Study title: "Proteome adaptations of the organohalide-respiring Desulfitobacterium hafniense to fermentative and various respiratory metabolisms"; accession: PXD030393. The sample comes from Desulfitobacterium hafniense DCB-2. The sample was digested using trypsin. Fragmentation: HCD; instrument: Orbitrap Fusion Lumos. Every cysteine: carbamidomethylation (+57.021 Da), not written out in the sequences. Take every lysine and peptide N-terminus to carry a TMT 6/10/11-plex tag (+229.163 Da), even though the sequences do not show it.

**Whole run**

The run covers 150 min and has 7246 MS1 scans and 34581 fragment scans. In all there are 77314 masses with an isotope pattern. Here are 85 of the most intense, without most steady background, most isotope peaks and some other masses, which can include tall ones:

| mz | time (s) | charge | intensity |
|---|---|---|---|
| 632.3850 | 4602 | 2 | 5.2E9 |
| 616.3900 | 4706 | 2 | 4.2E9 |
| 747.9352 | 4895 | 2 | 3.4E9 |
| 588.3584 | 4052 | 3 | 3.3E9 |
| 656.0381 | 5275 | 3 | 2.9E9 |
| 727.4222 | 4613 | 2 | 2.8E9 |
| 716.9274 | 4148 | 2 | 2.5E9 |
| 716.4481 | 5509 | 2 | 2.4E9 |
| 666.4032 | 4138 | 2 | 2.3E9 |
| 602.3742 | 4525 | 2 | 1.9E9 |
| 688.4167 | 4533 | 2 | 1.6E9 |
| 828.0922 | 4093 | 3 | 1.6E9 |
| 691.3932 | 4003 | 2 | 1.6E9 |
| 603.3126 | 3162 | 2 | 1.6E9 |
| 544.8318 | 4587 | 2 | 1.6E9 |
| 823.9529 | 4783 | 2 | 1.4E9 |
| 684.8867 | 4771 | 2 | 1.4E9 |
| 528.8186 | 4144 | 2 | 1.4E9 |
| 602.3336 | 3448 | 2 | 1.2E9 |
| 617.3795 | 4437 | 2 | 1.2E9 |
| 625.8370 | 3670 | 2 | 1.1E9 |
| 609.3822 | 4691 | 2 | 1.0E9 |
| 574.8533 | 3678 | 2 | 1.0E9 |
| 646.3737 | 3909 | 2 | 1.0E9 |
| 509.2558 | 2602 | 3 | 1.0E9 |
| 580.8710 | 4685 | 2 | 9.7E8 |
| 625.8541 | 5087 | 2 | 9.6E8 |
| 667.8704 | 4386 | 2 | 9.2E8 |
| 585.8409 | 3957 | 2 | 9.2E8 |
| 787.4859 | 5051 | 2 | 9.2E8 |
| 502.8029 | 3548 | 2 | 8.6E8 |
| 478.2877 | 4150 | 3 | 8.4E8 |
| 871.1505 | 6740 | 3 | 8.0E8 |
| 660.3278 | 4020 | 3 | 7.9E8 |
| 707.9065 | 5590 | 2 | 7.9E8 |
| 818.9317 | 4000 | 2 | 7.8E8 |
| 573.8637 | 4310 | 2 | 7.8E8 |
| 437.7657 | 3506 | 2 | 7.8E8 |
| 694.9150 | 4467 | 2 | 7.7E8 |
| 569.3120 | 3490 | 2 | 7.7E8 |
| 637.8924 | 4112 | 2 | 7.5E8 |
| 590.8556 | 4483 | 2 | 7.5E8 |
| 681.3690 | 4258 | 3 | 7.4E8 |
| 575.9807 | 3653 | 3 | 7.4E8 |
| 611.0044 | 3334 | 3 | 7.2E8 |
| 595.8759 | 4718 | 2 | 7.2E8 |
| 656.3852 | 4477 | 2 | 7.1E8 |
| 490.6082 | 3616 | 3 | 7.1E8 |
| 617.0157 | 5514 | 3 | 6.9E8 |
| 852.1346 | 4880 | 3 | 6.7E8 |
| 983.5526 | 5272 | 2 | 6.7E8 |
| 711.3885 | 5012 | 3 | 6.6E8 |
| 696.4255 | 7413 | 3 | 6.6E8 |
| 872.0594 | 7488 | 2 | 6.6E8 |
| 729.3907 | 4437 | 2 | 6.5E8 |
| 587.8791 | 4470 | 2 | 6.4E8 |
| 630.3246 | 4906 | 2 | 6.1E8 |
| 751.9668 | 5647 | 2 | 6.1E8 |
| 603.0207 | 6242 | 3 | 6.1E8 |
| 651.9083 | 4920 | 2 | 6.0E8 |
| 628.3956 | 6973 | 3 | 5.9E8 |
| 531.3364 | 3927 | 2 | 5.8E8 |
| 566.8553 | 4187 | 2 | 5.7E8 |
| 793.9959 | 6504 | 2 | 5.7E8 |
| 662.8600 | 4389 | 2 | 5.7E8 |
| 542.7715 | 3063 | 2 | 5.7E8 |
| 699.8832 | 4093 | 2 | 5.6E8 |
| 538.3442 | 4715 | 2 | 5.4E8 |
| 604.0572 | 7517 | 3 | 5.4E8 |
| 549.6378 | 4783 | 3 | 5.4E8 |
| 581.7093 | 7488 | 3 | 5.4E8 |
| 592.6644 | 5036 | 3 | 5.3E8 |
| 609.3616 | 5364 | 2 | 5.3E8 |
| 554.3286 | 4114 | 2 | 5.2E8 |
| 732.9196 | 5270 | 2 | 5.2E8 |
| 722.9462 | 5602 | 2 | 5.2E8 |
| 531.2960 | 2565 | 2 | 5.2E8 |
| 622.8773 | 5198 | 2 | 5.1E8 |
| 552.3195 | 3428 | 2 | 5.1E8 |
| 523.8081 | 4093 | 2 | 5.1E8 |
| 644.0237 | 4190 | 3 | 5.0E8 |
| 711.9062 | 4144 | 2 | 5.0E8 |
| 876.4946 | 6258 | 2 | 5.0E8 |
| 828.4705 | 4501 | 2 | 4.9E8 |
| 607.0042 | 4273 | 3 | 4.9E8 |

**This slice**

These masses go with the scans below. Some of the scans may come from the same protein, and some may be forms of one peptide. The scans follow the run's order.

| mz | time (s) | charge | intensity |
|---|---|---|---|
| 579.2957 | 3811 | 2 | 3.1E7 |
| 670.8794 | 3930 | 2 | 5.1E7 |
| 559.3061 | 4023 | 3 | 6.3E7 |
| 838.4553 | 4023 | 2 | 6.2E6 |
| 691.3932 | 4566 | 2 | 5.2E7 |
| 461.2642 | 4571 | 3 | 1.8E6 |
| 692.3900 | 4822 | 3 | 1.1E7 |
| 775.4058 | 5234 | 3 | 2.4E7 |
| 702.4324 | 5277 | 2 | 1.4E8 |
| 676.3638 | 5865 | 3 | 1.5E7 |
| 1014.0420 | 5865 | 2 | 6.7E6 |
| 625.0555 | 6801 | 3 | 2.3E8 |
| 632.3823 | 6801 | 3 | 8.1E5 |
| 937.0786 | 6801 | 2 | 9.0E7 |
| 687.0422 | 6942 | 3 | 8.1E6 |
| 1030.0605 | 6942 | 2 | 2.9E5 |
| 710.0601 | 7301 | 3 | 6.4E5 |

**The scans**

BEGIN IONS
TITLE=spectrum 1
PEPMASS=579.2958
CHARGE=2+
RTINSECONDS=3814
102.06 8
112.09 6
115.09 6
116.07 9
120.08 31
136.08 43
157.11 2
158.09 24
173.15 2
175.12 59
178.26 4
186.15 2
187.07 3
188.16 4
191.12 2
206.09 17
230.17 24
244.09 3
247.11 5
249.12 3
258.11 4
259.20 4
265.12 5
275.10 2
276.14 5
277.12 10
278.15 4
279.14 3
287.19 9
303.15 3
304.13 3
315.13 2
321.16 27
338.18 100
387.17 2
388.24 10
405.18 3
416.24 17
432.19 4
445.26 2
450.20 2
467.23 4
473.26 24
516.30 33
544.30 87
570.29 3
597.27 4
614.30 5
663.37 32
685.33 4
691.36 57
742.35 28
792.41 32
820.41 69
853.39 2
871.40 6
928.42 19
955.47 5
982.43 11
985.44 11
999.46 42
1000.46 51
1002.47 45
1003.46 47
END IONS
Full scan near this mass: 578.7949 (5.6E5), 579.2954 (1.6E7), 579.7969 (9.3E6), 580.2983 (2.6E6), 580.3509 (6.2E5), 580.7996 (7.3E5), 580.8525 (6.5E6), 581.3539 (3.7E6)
Peaks accounted for: 175.12 (y1); 338.18 (y2); 467.23 (y3); 614.30 (y4); 685.33 (y5); 742.35 (y6); 871.40 (y7); 287.19 (b1); 416.24 (b2); 473.26 (b3); 544.30 (b4); 691.36 (b5); 820.41 (b6); 157.11 (y1-H2O); 158.09 (y1-NH3); 321.16 (y2-NH3); 450.20 (y3-NH3); 597.27 (y4-NH3); 853.39 (y7-H2O); 259.20 (a1); 388.24 (a2); 445.26 (a3); 516.30 (a4); 663.37 (a5); 792.41 (a6); 570.29 (parent-H2O++); 187.07 (int EG); 249.12 (int FE-CO); 258.11 (int EGA); 276.14 (int GAF); 277.12 (int FE); 405.18 (int EGAF); 102.06 (immonium E); 112.09 (immonium R-NH3); 120.08 (immonium F); 136.08 (immonium Y); 230.17 (cleaved tag)
Suggested sequence: GEGAFEYR
Certainty: firm, 99%

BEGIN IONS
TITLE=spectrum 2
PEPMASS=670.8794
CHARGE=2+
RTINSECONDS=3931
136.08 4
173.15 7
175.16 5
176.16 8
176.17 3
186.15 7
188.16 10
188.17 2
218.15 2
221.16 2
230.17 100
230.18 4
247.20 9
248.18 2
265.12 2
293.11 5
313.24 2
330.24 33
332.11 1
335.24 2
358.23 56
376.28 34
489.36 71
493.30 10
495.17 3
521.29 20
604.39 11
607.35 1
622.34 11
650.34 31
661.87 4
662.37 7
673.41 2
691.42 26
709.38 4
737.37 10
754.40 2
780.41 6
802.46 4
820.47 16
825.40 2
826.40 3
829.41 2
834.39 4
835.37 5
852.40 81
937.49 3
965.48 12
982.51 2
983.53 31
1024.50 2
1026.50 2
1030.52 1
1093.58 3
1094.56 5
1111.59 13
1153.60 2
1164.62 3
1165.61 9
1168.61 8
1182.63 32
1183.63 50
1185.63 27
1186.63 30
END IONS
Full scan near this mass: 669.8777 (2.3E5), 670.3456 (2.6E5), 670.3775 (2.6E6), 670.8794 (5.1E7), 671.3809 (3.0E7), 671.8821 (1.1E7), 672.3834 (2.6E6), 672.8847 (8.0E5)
Peaks accounted for: 376.28 (y1); 489.36 (y2); 604.39 (y3); 691.42 (y4); 820.47 (y5); 983.53 (y6); 358.23 (b1); 521.29 (b2); 650.34 (b3); 737.37 (b4); 852.40 (b5); 965.48 (b6); 673.41 (y4-H2O); 802.46 (y5-H2O); 834.39 (b5-H2O); 835.37 (b5-NH3); 330.24 (a1); 493.30 (a2); 622.34 (a3); 709.38 (a4); 937.49 (a6); 661.87 (parent-H2O++); 662.37 (parent-NH3++); 265.12 (int YE-CO); 293.11 (int YE); 332.11 (int ESD); 495.17 (int YESD); 136.08 (immonium Y); 230.17 (cleaved tag)
Suggested sequence: QYESDLK
Certainty: firm, 99%

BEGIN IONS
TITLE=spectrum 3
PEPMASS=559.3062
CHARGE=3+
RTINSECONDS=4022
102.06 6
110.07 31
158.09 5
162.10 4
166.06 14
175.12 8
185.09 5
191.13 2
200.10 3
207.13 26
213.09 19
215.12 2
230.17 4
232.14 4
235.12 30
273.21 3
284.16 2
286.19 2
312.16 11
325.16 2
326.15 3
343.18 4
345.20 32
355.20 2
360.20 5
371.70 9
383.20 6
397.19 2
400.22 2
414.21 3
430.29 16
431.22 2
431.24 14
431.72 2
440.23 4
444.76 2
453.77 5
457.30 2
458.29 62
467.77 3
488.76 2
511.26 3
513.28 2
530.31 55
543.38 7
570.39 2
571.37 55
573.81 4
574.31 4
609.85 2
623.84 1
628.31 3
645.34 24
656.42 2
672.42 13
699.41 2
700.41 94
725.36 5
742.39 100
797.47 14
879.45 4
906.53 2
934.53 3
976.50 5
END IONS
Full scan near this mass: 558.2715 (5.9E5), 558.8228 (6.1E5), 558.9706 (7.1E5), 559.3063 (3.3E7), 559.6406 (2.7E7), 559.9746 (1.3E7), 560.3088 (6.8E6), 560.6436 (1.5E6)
Peaks accounted for: 175.12 (y1); 232.14 (y2); 360.20 (y3); 431.24 (y4); 530.31 (y5); 645.34 (y6); 742.39 (y7); 371.70 (y7++); 879.45 (y8); 440.23 (y8++); 976.50 (y9); 488.76 (y9++); 345.20 (b1); 458.29 (b2); 571.37 (b3); 700.41 (b4); 797.47 (b5); 934.53 (b6); 467.77 (b6++); 573.81 (b8++); 158.09 (y1-NH3); 215.12 (y2-NH3); 343.18 (y3-NH3); 414.21 (y4-NH3); 513.28 (y5-NH3); 628.31 (y6-NH3); 725.36 (y7-NH3); 431.22 (y8-H2O++); 430.29 (a2); 543.38 (a3); 672.42 (a4); 906.53 (a6); 185.09 (int PD-CO); 200.10 (int AQ); 207.13 (int PH-CO); 213.09 (int PD); 235.12 (int PH); 312.16 (int PDV); 383.20 (int PDVA); 511.26 (int PDVAQ); 102.06 (immonium E); 110.07 (immonium H); 230.17 (cleaved tag); 574.31 (b8++ iso1)
Suggested sequence: DIIEPHPDVAQGR
Certainty: firm, 99%

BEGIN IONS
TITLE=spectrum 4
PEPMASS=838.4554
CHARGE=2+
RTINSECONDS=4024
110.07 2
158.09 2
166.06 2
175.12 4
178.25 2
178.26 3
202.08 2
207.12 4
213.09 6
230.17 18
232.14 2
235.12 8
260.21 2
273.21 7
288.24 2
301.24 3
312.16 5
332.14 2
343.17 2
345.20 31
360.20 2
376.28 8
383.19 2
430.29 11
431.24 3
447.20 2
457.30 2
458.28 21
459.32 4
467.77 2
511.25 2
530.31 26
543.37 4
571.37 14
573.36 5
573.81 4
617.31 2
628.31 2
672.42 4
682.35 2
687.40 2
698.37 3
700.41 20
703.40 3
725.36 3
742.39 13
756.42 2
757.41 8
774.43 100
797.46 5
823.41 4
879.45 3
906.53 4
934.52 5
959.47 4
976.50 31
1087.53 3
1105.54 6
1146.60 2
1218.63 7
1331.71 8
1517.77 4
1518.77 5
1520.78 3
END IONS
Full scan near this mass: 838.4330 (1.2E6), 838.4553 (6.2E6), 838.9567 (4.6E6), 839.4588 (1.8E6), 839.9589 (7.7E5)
Same neutral mass as scan 3, at another charge and at about the same time. Recurring here: scan 3's y1, y2, y3, y4, y5, y7, y8 and y9.
Peaks accounted for: 175.12 (y1); 232.14 (y2); 360.20 (y3); 431.24 (y4); 530.31 (y5); 742.39 (y7); 879.45 (y8); 976.50 (y9); 1105.54 (y10); 1218.63 (y11); 1331.71 (y12); 345.20 (b1); 458.28 (b2); 571.37 (b3); 700.41 (b4); 797.46 (b5); 934.52 (b6); 467.77 (b6++); 1146.60 (b8); 573.81 (b8++); 158.09 (y1-NH3); 343.17 (y3-NH3); 628.31 (y6-NH3); 725.36 (y7-NH3); 959.47 (y9-NH3); 1087.53 (y10-H2O); 430.29 (a2); 543.37 (a3); 672.42 (a4); 906.53 (a6); 207.12 (int PH-CO); 213.09 (int PD); 235.12 (int PH); 312.16 (int PDV); 383.19 (int PDVA); 447.20 (int PHPD); 511.25 (int PDVAQ); 617.31 (int PHPDVA); 110.07 (immonium H); 230.17 (cleaved tag)
Suggested sequence: DIIEPHPDVAQGR
Certainty: firm, 99%

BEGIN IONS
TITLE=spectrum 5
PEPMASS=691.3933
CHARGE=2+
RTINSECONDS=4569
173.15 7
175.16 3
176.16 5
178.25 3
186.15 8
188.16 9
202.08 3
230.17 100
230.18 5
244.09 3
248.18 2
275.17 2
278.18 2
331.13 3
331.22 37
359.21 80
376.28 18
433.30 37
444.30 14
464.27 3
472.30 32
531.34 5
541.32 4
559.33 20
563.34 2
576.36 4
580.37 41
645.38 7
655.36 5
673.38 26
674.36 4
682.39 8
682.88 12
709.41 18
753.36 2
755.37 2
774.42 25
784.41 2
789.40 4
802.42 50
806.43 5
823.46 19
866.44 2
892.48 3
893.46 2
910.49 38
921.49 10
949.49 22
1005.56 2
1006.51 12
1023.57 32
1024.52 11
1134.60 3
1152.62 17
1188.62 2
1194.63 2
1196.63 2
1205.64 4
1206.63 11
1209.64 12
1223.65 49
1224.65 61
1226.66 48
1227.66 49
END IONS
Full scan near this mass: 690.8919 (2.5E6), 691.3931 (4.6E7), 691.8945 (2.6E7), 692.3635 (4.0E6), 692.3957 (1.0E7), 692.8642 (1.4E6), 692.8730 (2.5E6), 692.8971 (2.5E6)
Peaks accounted for: 376.28 (y1); 433.30 (y2); 580.37 (y3); 709.41 (y4); 823.46 (y5); 910.49 (y6); 1023.57 (y7); 359.21 (b1); 472.30 (b2); 559.33 (b3); 673.38 (b4); 802.42 (b5); 949.49 (b6); 1006.51 (b7); 563.34 (y3-NH3); 806.43 (y5-NH3); 892.48 (y6-H2O); 893.46 (y6-NH3); 1005.56 (y7-H2O); 541.32 (b3-H2O); 655.36 (b4-H2O); 784.41 (b5-H2O); 331.22 (a1); 444.30 (a2); 531.34 (a3); 645.38 (a4); 774.42 (a5); 921.49 (a6); 682.39 (parent-H2O++); 682.88 (parent-NH3++); 202.08 (int SN); 244.09 (int NE); 331.13 (int SNE); 230.17 (cleaved tag)
Suggested sequence: ELSNEFGK
Certainty: firm, 99%

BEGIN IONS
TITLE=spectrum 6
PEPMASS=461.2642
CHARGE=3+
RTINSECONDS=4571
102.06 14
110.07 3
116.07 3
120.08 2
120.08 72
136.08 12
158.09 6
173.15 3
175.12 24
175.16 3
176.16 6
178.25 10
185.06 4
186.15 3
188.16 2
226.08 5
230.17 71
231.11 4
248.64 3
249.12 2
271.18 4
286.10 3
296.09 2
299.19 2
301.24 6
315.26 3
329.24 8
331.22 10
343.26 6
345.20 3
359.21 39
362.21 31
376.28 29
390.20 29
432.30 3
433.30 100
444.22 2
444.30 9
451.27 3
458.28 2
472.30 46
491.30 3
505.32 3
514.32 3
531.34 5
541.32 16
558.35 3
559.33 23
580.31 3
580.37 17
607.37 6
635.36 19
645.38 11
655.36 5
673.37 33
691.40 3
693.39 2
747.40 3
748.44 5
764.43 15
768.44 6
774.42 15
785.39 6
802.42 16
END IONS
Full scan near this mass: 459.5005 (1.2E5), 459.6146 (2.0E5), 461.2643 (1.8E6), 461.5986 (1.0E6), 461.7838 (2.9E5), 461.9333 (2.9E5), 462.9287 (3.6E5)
Same neutral mass as scan 5, at another charge and at about the same time. Recurring here: scan 5's b1, b2, b3, b4, b5, y1, y2 and y3.
Peaks accounted for: 376.28 (y1); 433.30 (y2); 580.37 (y3); 359.21 (b1); 472.30 (b2); 559.33 (b3); 673.37 (b4); 802.42 (b5); 691.40 (y4-H2O); 541.32 (b3-H2O); 655.36 (b4-H2O); 785.39 (b5-NH3); 331.22 (a1); 444.30 (a2); 531.34 (a3); 645.38 (a4); 774.42 (a5); 102.06 (immonium E); 120.08 (immonium F); 230.17 (cleaved tag)
Suggested sequence: ELSNEFGK
Certainty: firm, 99%

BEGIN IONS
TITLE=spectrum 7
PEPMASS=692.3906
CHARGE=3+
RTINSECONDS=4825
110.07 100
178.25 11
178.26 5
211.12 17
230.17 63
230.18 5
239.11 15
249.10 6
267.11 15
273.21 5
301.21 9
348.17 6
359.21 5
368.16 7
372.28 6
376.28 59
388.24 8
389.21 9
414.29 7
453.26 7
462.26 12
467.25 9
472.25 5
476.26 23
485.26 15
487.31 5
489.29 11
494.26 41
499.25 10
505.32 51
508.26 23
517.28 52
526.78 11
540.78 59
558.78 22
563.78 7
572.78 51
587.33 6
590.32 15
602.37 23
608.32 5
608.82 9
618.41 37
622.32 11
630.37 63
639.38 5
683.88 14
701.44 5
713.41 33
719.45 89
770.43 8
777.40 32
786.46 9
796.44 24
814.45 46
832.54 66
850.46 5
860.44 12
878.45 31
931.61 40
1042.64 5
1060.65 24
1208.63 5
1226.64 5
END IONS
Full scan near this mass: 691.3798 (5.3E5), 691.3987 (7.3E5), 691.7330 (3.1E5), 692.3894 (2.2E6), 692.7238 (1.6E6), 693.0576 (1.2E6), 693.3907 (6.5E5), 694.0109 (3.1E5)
Peaks accounted for: 376.28 (y1); 505.32 (y2); 618.41 (y3); 719.45 (y4); 832.54 (y5); 931.61 (y6); 1060.65 (y7); 301.21 (b1); 388.24 (b2); 517.28 (b3); 630.37 (b4); 777.40 (b5); 878.45 (b6); 508.26 (b7++); 572.78 (b8++); 622.32 (b9++); 487.31 (y2-H2O); 701.44 (y4-H2O); 1042.64 (y7-H2O); 713.41 (b5-CH4SO); 814.45 (b6-CH4SO); 860.44 (b6-H2O); 499.25 (b7-H2O++); 563.78 (b8-H2O++); 273.21 (a1); 489.29 (a3); 602.37 (a4); 850.46 (a6); 211.12 (int TH-CO); 239.11 (int TH); 249.10 (int HE-H2O); 267.11 (int HE); 368.16 (int THE); 110.07 (immonium H); 230.17 (cleaved tag)
Suggested sequence: ASEIM(ox)THEVITLEK
Certainty: firm, 99%

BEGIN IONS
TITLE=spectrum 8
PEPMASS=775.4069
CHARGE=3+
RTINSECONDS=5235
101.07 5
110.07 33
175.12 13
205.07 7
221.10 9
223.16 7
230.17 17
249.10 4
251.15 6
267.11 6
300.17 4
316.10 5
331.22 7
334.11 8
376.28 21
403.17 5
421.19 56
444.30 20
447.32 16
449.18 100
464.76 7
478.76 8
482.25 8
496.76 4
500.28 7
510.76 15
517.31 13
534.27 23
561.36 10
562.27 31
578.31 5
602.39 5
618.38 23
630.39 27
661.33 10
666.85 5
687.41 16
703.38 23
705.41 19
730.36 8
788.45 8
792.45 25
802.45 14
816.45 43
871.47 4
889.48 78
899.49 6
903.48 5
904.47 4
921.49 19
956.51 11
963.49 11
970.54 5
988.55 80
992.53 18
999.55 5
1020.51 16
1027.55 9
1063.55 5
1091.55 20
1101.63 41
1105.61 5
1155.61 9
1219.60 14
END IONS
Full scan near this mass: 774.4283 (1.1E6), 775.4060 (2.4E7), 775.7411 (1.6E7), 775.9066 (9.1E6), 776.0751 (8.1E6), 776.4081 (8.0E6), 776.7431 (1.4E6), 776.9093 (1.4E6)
Peaks accounted for: 376.28 (y1); 447.32 (y2); 561.36 (y3); 618.38 (y4); 705.41 (y5); 792.45 (y6); 921.49 (y7); 992.53 (y8); 1105.61 (y9); 331.22 (b1); 444.30 (b2); 630.39 (b3); 687.41 (b4); 816.45 (b5); 963.49 (b6); 1020.51 (b7); 1091.55 (b8); 1219.60 (b9); 903.48 (y7-H2O); 904.47 (y7-NH3); 899.49 (b6-CH4SO); 956.51 (b7-CH4SO); 1027.55 (b8-CH4SO); 1155.61 (b9-CH4SO); 602.39 (a3); 788.45 (a5); 1063.55 (a8); 316.10 (int GEM(ox)-H2O); 334.11 (int GEM(ox)); 101.07 (immonium Q); 230.17 (cleaved tag)
Suggested sequence: TLWGEM(ox)GAQLAESSGNAK
Certainty: firm, 99%

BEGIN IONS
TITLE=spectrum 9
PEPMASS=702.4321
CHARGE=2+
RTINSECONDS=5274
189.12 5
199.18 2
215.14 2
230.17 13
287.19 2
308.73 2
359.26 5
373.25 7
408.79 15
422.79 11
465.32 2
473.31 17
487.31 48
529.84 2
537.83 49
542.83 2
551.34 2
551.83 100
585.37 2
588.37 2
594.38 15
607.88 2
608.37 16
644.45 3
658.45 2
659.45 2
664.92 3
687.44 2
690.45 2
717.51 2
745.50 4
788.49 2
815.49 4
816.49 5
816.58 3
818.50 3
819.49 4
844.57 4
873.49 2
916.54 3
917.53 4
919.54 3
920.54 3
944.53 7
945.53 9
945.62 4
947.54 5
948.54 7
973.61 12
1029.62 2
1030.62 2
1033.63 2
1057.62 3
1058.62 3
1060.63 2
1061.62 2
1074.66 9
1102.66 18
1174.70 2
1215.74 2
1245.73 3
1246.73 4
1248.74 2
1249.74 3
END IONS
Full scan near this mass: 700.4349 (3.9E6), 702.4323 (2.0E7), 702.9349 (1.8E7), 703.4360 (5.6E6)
Peaks accounted for: 189.12 (y2); 287.19 (b1); 644.45 (b2); 745.50 (b3); 844.57 (b4); 422.79 (b4++); 973.61 (b5); 487.31 (b5++); 1102.66 (b6); 551.83 (b6++); 1215.74 (b7); 608.37 (b7++); 664.92 (b8++); 542.83 (b6-H2O++); 717.51 (a3); 816.58 (a4); 945.62 (a5); 1074.66 (a6); 230.17 (cleaved tag)
Suggested sequence: GKTVEEILG
Certainty: firm, 99%

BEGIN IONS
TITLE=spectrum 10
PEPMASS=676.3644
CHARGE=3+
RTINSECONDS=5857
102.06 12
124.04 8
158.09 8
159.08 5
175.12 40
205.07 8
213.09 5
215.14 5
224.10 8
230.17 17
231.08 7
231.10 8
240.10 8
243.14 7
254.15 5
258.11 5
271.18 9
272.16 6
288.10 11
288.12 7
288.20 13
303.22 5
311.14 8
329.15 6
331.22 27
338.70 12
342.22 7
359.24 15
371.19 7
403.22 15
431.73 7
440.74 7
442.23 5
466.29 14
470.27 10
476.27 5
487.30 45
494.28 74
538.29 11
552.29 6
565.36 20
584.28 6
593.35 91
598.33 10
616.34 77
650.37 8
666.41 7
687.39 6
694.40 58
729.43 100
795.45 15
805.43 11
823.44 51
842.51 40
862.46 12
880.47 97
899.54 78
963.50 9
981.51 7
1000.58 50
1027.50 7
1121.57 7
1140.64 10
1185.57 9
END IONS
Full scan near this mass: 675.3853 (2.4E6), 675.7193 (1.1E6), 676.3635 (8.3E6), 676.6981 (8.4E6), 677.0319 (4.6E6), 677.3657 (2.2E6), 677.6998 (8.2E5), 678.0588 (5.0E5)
Peaks accounted for: 175.12 (y1); 288.20 (y2); 359.24 (y3); 487.30 (y4); 616.34 (y5); 729.43 (y6); 842.51 (y7); 899.54 (y8); 1000.58 (y9); 331.22 (b1); 494.28 (b2); 593.35 (b3); 694.40 (b4); 823.44 (b5); 880.47 (b6); 1027.50 (b7); 1185.57 (b9); 158.09 (y1-NH3); 271.18 (y2-NH3); 342.22 (y3-NH3); 470.27 (y4-NH3); 598.33 (y5-H2O); 1140.64 (y11-CH4SO); 476.27 (b2-H2O); 805.43 (b5-H2O); 862.46 (b6-H2O); 963.50 (b7-CH4SO); 1121.57 (b9-CH4SO); 303.22 (a1); 466.29 (a2); 565.36 (a3); 666.41 (a4); 795.45 (a5); 159.08 (int TG); 205.07 (int GM(ox)); 213.09 (int TE-H2O); 215.14 (int LE-CO); 231.10 (int TE); 240.10 (int EQ-H2O); 243.14 (int LE); 254.15 (int TGL-H2O); 258.11 (int EQ); 272.16 (int TGL); 288.12 (int TEG); 311.14 (int EQA-H2O); 329.15 (int EQA); 371.19 (int LEQ); 442.23 (int LEQA); 102.06 (immonium E); 230.17 (cleaved tag)
Suggested sequence: TYVTEGM(ox)TGLLEQALR
Certainty: firm, 99%

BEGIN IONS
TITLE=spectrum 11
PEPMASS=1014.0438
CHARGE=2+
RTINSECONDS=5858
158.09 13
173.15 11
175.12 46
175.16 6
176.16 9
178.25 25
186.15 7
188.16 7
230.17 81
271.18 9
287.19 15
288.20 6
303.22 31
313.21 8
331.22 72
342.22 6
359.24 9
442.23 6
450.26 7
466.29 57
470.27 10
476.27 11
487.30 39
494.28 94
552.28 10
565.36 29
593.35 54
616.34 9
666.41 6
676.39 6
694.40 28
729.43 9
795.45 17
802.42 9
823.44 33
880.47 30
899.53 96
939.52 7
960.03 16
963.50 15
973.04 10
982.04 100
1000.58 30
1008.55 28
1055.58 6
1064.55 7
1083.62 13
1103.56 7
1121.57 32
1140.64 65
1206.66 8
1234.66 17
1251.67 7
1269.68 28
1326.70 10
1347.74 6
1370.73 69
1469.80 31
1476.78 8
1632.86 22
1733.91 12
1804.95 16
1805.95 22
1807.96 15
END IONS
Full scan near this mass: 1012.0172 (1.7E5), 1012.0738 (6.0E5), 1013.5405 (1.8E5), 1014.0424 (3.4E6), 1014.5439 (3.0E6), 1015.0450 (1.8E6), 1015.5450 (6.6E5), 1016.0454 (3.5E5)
The same neutral mass as scan 10, in a different charge state and at about the same time. Shared peaks include that scan's y1, y2, y3, y4, y5, y6, y8 and y9.
Peaks accounted for: 175.12 (y1); 288.20 (y2); 359.24 (y3); 487.30 (y4); 616.34 (y5); 729.43 (y6); 899.53 (y8); 1000.58 (y9); 331.22 (b1); 494.28 (b2); 593.35 (b3); 694.40 (b4); 823.44 (b5); 880.47 (b6); 158.09 (y1-NH3); 271.18 (y2-NH3); 342.22 (y3-NH3); 470.27 (y4-NH3); 1083.62 (y10-CH4SO); 1140.64 (y11-CH4SO); 1269.68 (y12-CH4SO); 1370.73 (y13-CH4SO); 1469.80 (y14-CH4SO); 1632.86 (y15-CH4SO); 476.27 (b2-H2O); 676.39 (b4-H2O); 963.50 (b7-CH4SO); 1064.55 (b8-CH4SO); 1121.57 (b9-CH4SO); 1234.66 (b10-CH4SO); 1347.74 (b11-CH4SO); 1476.78 (b12-CH4SO); 303.22 (a1); 466.29 (a2); 565.36 (a3); 666.41 (a4); 795.45 (a5); 982.04 (parent-CH4SO++); 442.23 (int LEQA); 230.17 (cleaved tag)
Suggested sequence: TYVTEGM(ox)TGLLEQALR
Certainty: firm, 99%

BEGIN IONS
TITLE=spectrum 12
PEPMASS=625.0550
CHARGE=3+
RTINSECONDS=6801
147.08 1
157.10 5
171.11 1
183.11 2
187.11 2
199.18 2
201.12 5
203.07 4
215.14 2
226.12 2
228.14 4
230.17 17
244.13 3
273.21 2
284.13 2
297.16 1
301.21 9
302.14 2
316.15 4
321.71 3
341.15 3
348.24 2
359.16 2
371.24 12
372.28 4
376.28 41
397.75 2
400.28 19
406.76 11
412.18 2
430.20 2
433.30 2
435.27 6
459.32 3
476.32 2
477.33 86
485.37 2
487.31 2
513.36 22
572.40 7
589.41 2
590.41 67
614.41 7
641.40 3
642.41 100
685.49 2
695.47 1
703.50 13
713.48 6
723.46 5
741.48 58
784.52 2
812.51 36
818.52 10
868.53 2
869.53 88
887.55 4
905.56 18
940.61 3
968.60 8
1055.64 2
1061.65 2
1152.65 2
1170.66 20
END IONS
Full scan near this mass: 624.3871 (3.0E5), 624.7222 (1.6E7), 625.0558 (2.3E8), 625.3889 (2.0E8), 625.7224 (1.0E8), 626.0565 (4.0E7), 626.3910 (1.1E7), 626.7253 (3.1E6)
Peaks accounted for: 376.28 (y1); 477.33 (y2); 590.41 (y3); 703.50 (y4); 818.52 (y5); 905.56 (y6); 1061.65 (y8); 301.21 (b1); 400.28 (b2); 513.36 (b3); 642.41 (b4); 741.48 (b5); 812.51 (b6); 869.53 (b7); 968.60 (b8); 1055.64 (b9); 1170.66 (b10); 459.32 (y2-H2O); 572.40 (y3-H2O); 685.49 (y4-H2O); 887.55 (y6-H2O); 723.46 (b5-H2O); 1152.65 (b10-H2O); 273.21 (a1); 372.28 (a2); 485.37 (a3); 614.41 (a4); 713.48 (a5); 784.52 (a6); 940.61 (a8); 157.10 (int GV); 171.11 (int VA); 187.11 (int VS); 203.07 (int SD); 215.14 (int LT); 226.12 (int GVS-H2O); 228.14 (int VAG); 244.13 (int GVS); 284.13 (int VSD-H2O); 302.14 (int VSD); 316.15 (int SDI); 359.16 (int GVSD); 230.17 (cleaved tag)
Suggested sequence: AVLEVAGVSDILTK
Certainty: firm, 99%

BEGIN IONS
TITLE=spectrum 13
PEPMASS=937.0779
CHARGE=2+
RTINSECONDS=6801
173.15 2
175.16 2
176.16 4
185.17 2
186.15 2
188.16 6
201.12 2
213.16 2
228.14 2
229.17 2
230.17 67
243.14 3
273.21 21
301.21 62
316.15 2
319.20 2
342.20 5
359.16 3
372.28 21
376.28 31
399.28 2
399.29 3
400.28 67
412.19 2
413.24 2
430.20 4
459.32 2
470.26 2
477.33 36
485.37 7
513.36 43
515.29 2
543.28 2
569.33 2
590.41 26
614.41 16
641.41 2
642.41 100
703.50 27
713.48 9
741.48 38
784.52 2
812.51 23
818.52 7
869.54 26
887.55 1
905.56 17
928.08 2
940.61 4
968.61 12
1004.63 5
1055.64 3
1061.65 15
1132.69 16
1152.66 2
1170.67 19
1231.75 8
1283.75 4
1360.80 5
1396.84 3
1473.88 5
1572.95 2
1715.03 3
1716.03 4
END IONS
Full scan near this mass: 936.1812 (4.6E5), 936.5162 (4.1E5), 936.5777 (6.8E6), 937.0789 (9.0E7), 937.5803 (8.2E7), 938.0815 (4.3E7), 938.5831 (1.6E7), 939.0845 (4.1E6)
The same neutral mass as scan 12, at another charge and at about the same time. The peaks in common include scan 12's b10, y1, y2, y3, y4, y5, y6 and y8.
Peaks accounted for: 376.28 (y1); 477.33 (y2); 590.41 (y3); 703.50 (y4); 818.52 (y5); 905.56 (y6); 1004.63 (y7); 1061.65 (y8); 1132.69 (y9); 1231.75 (y10); 1360.80 (y11); 1473.88 (y12); 1572.95 (y13); 301.21 (b1); 400.28 (b2); 513.36 (b3); 642.41 (b4); 741.48 (b5); 812.51 (b6); 869.54 (b7); 968.61 (b8); 1055.64 (b9); 1170.67 (b10); 1283.75 (b11); 1396.84 (b12); 459.32 (y2-H2O); 887.55 (y6-H2O); 1152.66 (b10-H2O); 273.21 (a1); 372.28 (a2); 485.37 (a3); 614.41 (a4); 713.48 (a5); 784.52 (a6); 940.61 (a8); 928.08 (parent-H2O++); 185.17 (int VL-CO); 213.16 (int VL); 228.14 (int VAG); 243.14 (int LE); 316.15 (int SDI); 342.20 (int VLE); 359.16 (int GVSD); 413.24 (int LEVA); 230.17 (cleaved tag)
Suggested sequence: AVLEVAGVSDILTK
Certainty: firm, 99%

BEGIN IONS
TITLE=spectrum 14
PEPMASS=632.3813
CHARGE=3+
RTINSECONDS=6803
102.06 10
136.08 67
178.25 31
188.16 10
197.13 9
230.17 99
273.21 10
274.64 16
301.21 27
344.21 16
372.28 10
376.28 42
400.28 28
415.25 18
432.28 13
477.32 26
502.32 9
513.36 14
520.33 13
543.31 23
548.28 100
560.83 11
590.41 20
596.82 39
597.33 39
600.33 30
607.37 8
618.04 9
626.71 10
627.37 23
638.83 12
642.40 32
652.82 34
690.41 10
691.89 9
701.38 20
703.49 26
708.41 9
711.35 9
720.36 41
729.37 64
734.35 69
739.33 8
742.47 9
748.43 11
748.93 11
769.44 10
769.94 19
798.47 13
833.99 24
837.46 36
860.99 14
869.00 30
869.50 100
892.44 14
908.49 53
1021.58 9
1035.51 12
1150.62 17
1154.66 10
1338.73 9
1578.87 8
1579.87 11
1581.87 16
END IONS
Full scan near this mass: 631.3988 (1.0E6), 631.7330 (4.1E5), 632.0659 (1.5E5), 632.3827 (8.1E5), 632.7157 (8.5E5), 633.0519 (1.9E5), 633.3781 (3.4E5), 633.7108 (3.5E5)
Compared with scan 12, this peptide measures about 21.98 Da heavier. Recurring here: scan 12's b1, b2, b3, b4, y1, y2, y3 and y4.
Peaks accounted for: 376.28 (y1); 477.32 (y2); 590.41 (y3); 703.49 (y4); 1154.66 (y9); 627.37 (y10++); 691.89 (y11++); 748.43 (y12++); 301.21 (b1); 400.28 (b2); 513.36 (b3); 642.40 (b4); 273.21 (a1); 372.28 (a2); 102.06 (immonium E); 230.17 (cleaved tag); 748.93 (y12++ iso1)
Suggested sequence: AVLEVAGVSDILTK + a sodium ion in place of a proton (+21.982 Da) (site open)
Certainty: good, 90%

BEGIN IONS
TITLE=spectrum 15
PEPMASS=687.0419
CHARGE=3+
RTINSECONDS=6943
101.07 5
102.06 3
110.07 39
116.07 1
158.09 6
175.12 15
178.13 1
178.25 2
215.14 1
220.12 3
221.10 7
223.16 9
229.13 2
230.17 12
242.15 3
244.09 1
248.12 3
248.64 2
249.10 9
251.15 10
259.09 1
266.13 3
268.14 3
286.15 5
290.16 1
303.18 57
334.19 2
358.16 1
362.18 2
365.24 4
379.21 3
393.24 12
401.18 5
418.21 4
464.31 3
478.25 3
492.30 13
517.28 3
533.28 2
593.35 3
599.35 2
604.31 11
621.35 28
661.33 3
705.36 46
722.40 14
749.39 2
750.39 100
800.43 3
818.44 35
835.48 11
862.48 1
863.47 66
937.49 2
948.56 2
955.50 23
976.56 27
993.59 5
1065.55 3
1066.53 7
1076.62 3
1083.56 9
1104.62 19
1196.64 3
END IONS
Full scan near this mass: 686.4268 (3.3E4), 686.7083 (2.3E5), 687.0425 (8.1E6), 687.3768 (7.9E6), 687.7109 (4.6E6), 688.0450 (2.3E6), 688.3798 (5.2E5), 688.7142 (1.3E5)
Peaks accounted for: 175.12 (y1); 303.18 (y3); 418.21 (y4); 517.28 (y5); 604.31 (y6); 705.36 (y7); 818.44 (y8); 955.50 (y9); 478.25 (y9++); 1083.56 (y10); 1196.64 (y11); 393.24 (b1); 492.30 (b2); 621.35 (b3); 750.39 (b4); 863.47 (b5); 976.56 (b6); 1104.62 (b7); 158.09 (y1-NH3); 229.13 (y2-NH3); 286.15 (y3-NH3); 401.18 (y4-NH3); 800.43 (y8-H2O); 937.49 (y9-H2O); 1065.55 (y10-H2O); 1066.53 (y10-NH3); 533.28 (y10-H2O++); 365.24 (a1); 464.31 (a2); 593.35 (a3); 722.40 (a4); 835.48 (a5); 948.56 (a6); 1076.62 (a7); 215.14 (int LT); 223.16 (int HL-CO); 242.15 (int IQ); 244.09 (int DGA); 251.15 (int HL); 259.09 (int EE); 266.13 (int QH); 358.16 (int VEE); 379.21 (int IQH); 101.07 (immonium Q); 102.06 (immonium E); 110.07 (immonium H); 230.17 (cleaved tag)
Suggested sequence: YVEEIIQHLTSVDGAR
Certainty: firm, 99%

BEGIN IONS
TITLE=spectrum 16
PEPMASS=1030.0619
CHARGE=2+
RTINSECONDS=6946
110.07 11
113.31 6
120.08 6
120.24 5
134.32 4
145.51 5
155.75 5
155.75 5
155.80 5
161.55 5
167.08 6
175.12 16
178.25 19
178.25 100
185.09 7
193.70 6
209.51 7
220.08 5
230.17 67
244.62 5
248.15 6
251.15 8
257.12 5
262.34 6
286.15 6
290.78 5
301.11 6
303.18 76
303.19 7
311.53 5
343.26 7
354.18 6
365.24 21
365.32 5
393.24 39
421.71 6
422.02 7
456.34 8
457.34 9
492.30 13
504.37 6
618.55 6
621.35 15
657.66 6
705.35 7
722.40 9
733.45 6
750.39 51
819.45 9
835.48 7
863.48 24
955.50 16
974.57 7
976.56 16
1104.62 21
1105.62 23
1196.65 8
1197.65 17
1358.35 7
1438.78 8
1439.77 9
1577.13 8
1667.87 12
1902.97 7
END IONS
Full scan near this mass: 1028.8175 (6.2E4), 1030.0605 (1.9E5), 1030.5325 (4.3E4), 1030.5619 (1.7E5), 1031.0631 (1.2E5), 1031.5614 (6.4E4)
Same neutral mass as scan 15, in a different charge state and at about the same time. Recurring here: scan 15's b5, b6, b7, y1, y3, y7, y9 and y11.
Peaks accounted for: 175.12 (y1); 303.18 (y3); 705.35 (y7); 955.50 (y9); 1196.65 (y11); 1438.78 (y13); 393.24 (b1); 492.30 (b2); 621.35 (b3); 750.39 (b4); 863.48 (b5); 976.56 (b6); 1104.62 (b7); 286.15 (y3-NH3); 365.24 (a1); 722.40 (a4); 835.48 (a5); 251.15 (int HL); 110.07 (immonium H); 230.17 (cleaved tag); 1105.62 (b7 iso1); 1439.77 (y13 iso1)
Suggested sequence: YVEEIIQHLTSVDGAR
Certainty: firm, 99%

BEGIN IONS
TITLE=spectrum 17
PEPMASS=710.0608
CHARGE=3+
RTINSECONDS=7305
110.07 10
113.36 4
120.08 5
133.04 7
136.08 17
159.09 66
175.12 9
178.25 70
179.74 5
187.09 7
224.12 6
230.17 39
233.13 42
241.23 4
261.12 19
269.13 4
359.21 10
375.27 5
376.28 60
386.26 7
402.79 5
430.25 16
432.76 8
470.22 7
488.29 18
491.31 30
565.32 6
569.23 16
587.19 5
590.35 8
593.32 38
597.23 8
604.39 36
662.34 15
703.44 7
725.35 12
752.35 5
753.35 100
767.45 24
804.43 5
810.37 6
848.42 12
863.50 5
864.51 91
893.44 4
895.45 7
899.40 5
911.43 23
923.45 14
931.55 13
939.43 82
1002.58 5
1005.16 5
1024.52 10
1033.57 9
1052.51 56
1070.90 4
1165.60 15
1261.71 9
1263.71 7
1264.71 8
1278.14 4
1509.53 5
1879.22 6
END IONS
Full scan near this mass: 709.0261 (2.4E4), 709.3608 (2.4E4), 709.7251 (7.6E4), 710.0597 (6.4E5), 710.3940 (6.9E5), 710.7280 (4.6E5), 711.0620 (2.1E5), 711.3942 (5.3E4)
Peaks accounted for: 376.28 (y1); 491.31 (y2); 604.39 (y3); 767.45 (y4); 864.51 (y5); 432.76 (y5++); 359.21 (b1); 430.25 (b2); 593.32 (b3); 753.35 (b4); 939.43 (b5); 1052.51 (b6); 1165.60 (b7); 565.32 (a3); 725.35 (a4); 911.43 (a5); 1024.52 (a6); 233.13 (int PY-CO); 261.12 (int PY); 133.04 (immonium C(cam)); 136.08 (immonium Y); 159.09 (immonium W); 230.17 (cleaved tag)
Suggested sequence: EAYCWLLVPYIDK
Certainty: firm, 99%

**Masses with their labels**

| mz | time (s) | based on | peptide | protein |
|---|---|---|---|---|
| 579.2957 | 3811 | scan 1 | GEGAFEYR | Swt1-like HEPN domain-containing protein (B8FV58) |
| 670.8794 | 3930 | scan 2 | QYESDLK | Putative signal transduction protein with CBS domains (B8FZL8) |
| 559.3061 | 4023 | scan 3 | DIIEPHPDVAQGR | Swt1-like HEPN domain-containing protein (B8FV58) |
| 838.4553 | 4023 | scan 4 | DIIEPHPDVAQGR | Swt1-like HEPN domain-containing protein (B8FV58) |
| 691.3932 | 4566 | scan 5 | ELSNEFGK | Swt1-like HEPN domain-containing protein (B8FV58) |
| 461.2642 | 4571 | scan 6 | ELSNEFGK | Swt1-like HEPN domain-containing protein (B8FV58) |
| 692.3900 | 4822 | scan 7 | ASEIM(ox)THEVITLEK | Putative signal transduction protein with CBS domains (B8FZL8) |
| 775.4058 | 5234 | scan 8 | TLWGEM(ox)GAQLAESSGNAK | Swt1-like HEPN domain-containing protein (B8FV58) |
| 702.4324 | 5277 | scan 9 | GKTVEEILG | rpsE |
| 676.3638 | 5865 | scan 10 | TYVTEGM(ox)TGLLEQALR | Swt1-like HEPN domain-containing protein (B8FV58) |
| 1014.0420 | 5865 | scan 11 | TYVTEGM(ox)TGLLEQALR | Swt1-like HEPN domain-containing protein (B8FV58) |
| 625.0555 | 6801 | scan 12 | AVLEVAGVSDILTK | rpsE |
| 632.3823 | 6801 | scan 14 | AVLEVAGVSDILTK + a sodium ion in place of a proton (+21.982 Da) (site open) | rpsE |
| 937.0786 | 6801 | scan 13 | AVLEVAGVSDILTK | rpsE |
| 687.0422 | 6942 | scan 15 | YVEEIIQHLTSVDGAR | Swt1-like HEPN domain-containing protein (B8FV58) |
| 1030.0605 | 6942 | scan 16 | YVEEIIQHLTSVDGAR | Swt1-like HEPN domain-containing protein (B8FV58) |
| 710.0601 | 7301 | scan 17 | EAYCWLLVPYIDK | Swt1-like HEPN domain-containing protein (B8FV58) |

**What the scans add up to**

- Scans 1, 3, 4, 5, 6, 8, 10, 11, 15, 16 and 17: 7 peptides of Swt1-like HEPN domain-containing protein (Dhaf_0639, B8FV58). These scans cover residues 26-33, 188-200, 216-223, 232-247, 334-351, 852-864 and 1083-1098 of its 1137 residues.
- Scans 2 and 7: 2 peptides of Putative signal transduction protein with CBS domains (Dhaf_1032, B8FZL8). These scans cover residues 80-86 and 93-106 of its 149 residues.
- Scans 9, 12, 13 and 14: 2 peptides of Small ribosomal subunit protein uS5 (rpsE, B8G1Y3). These scans cover residues 113-126 and 158-166 of its 166 residues.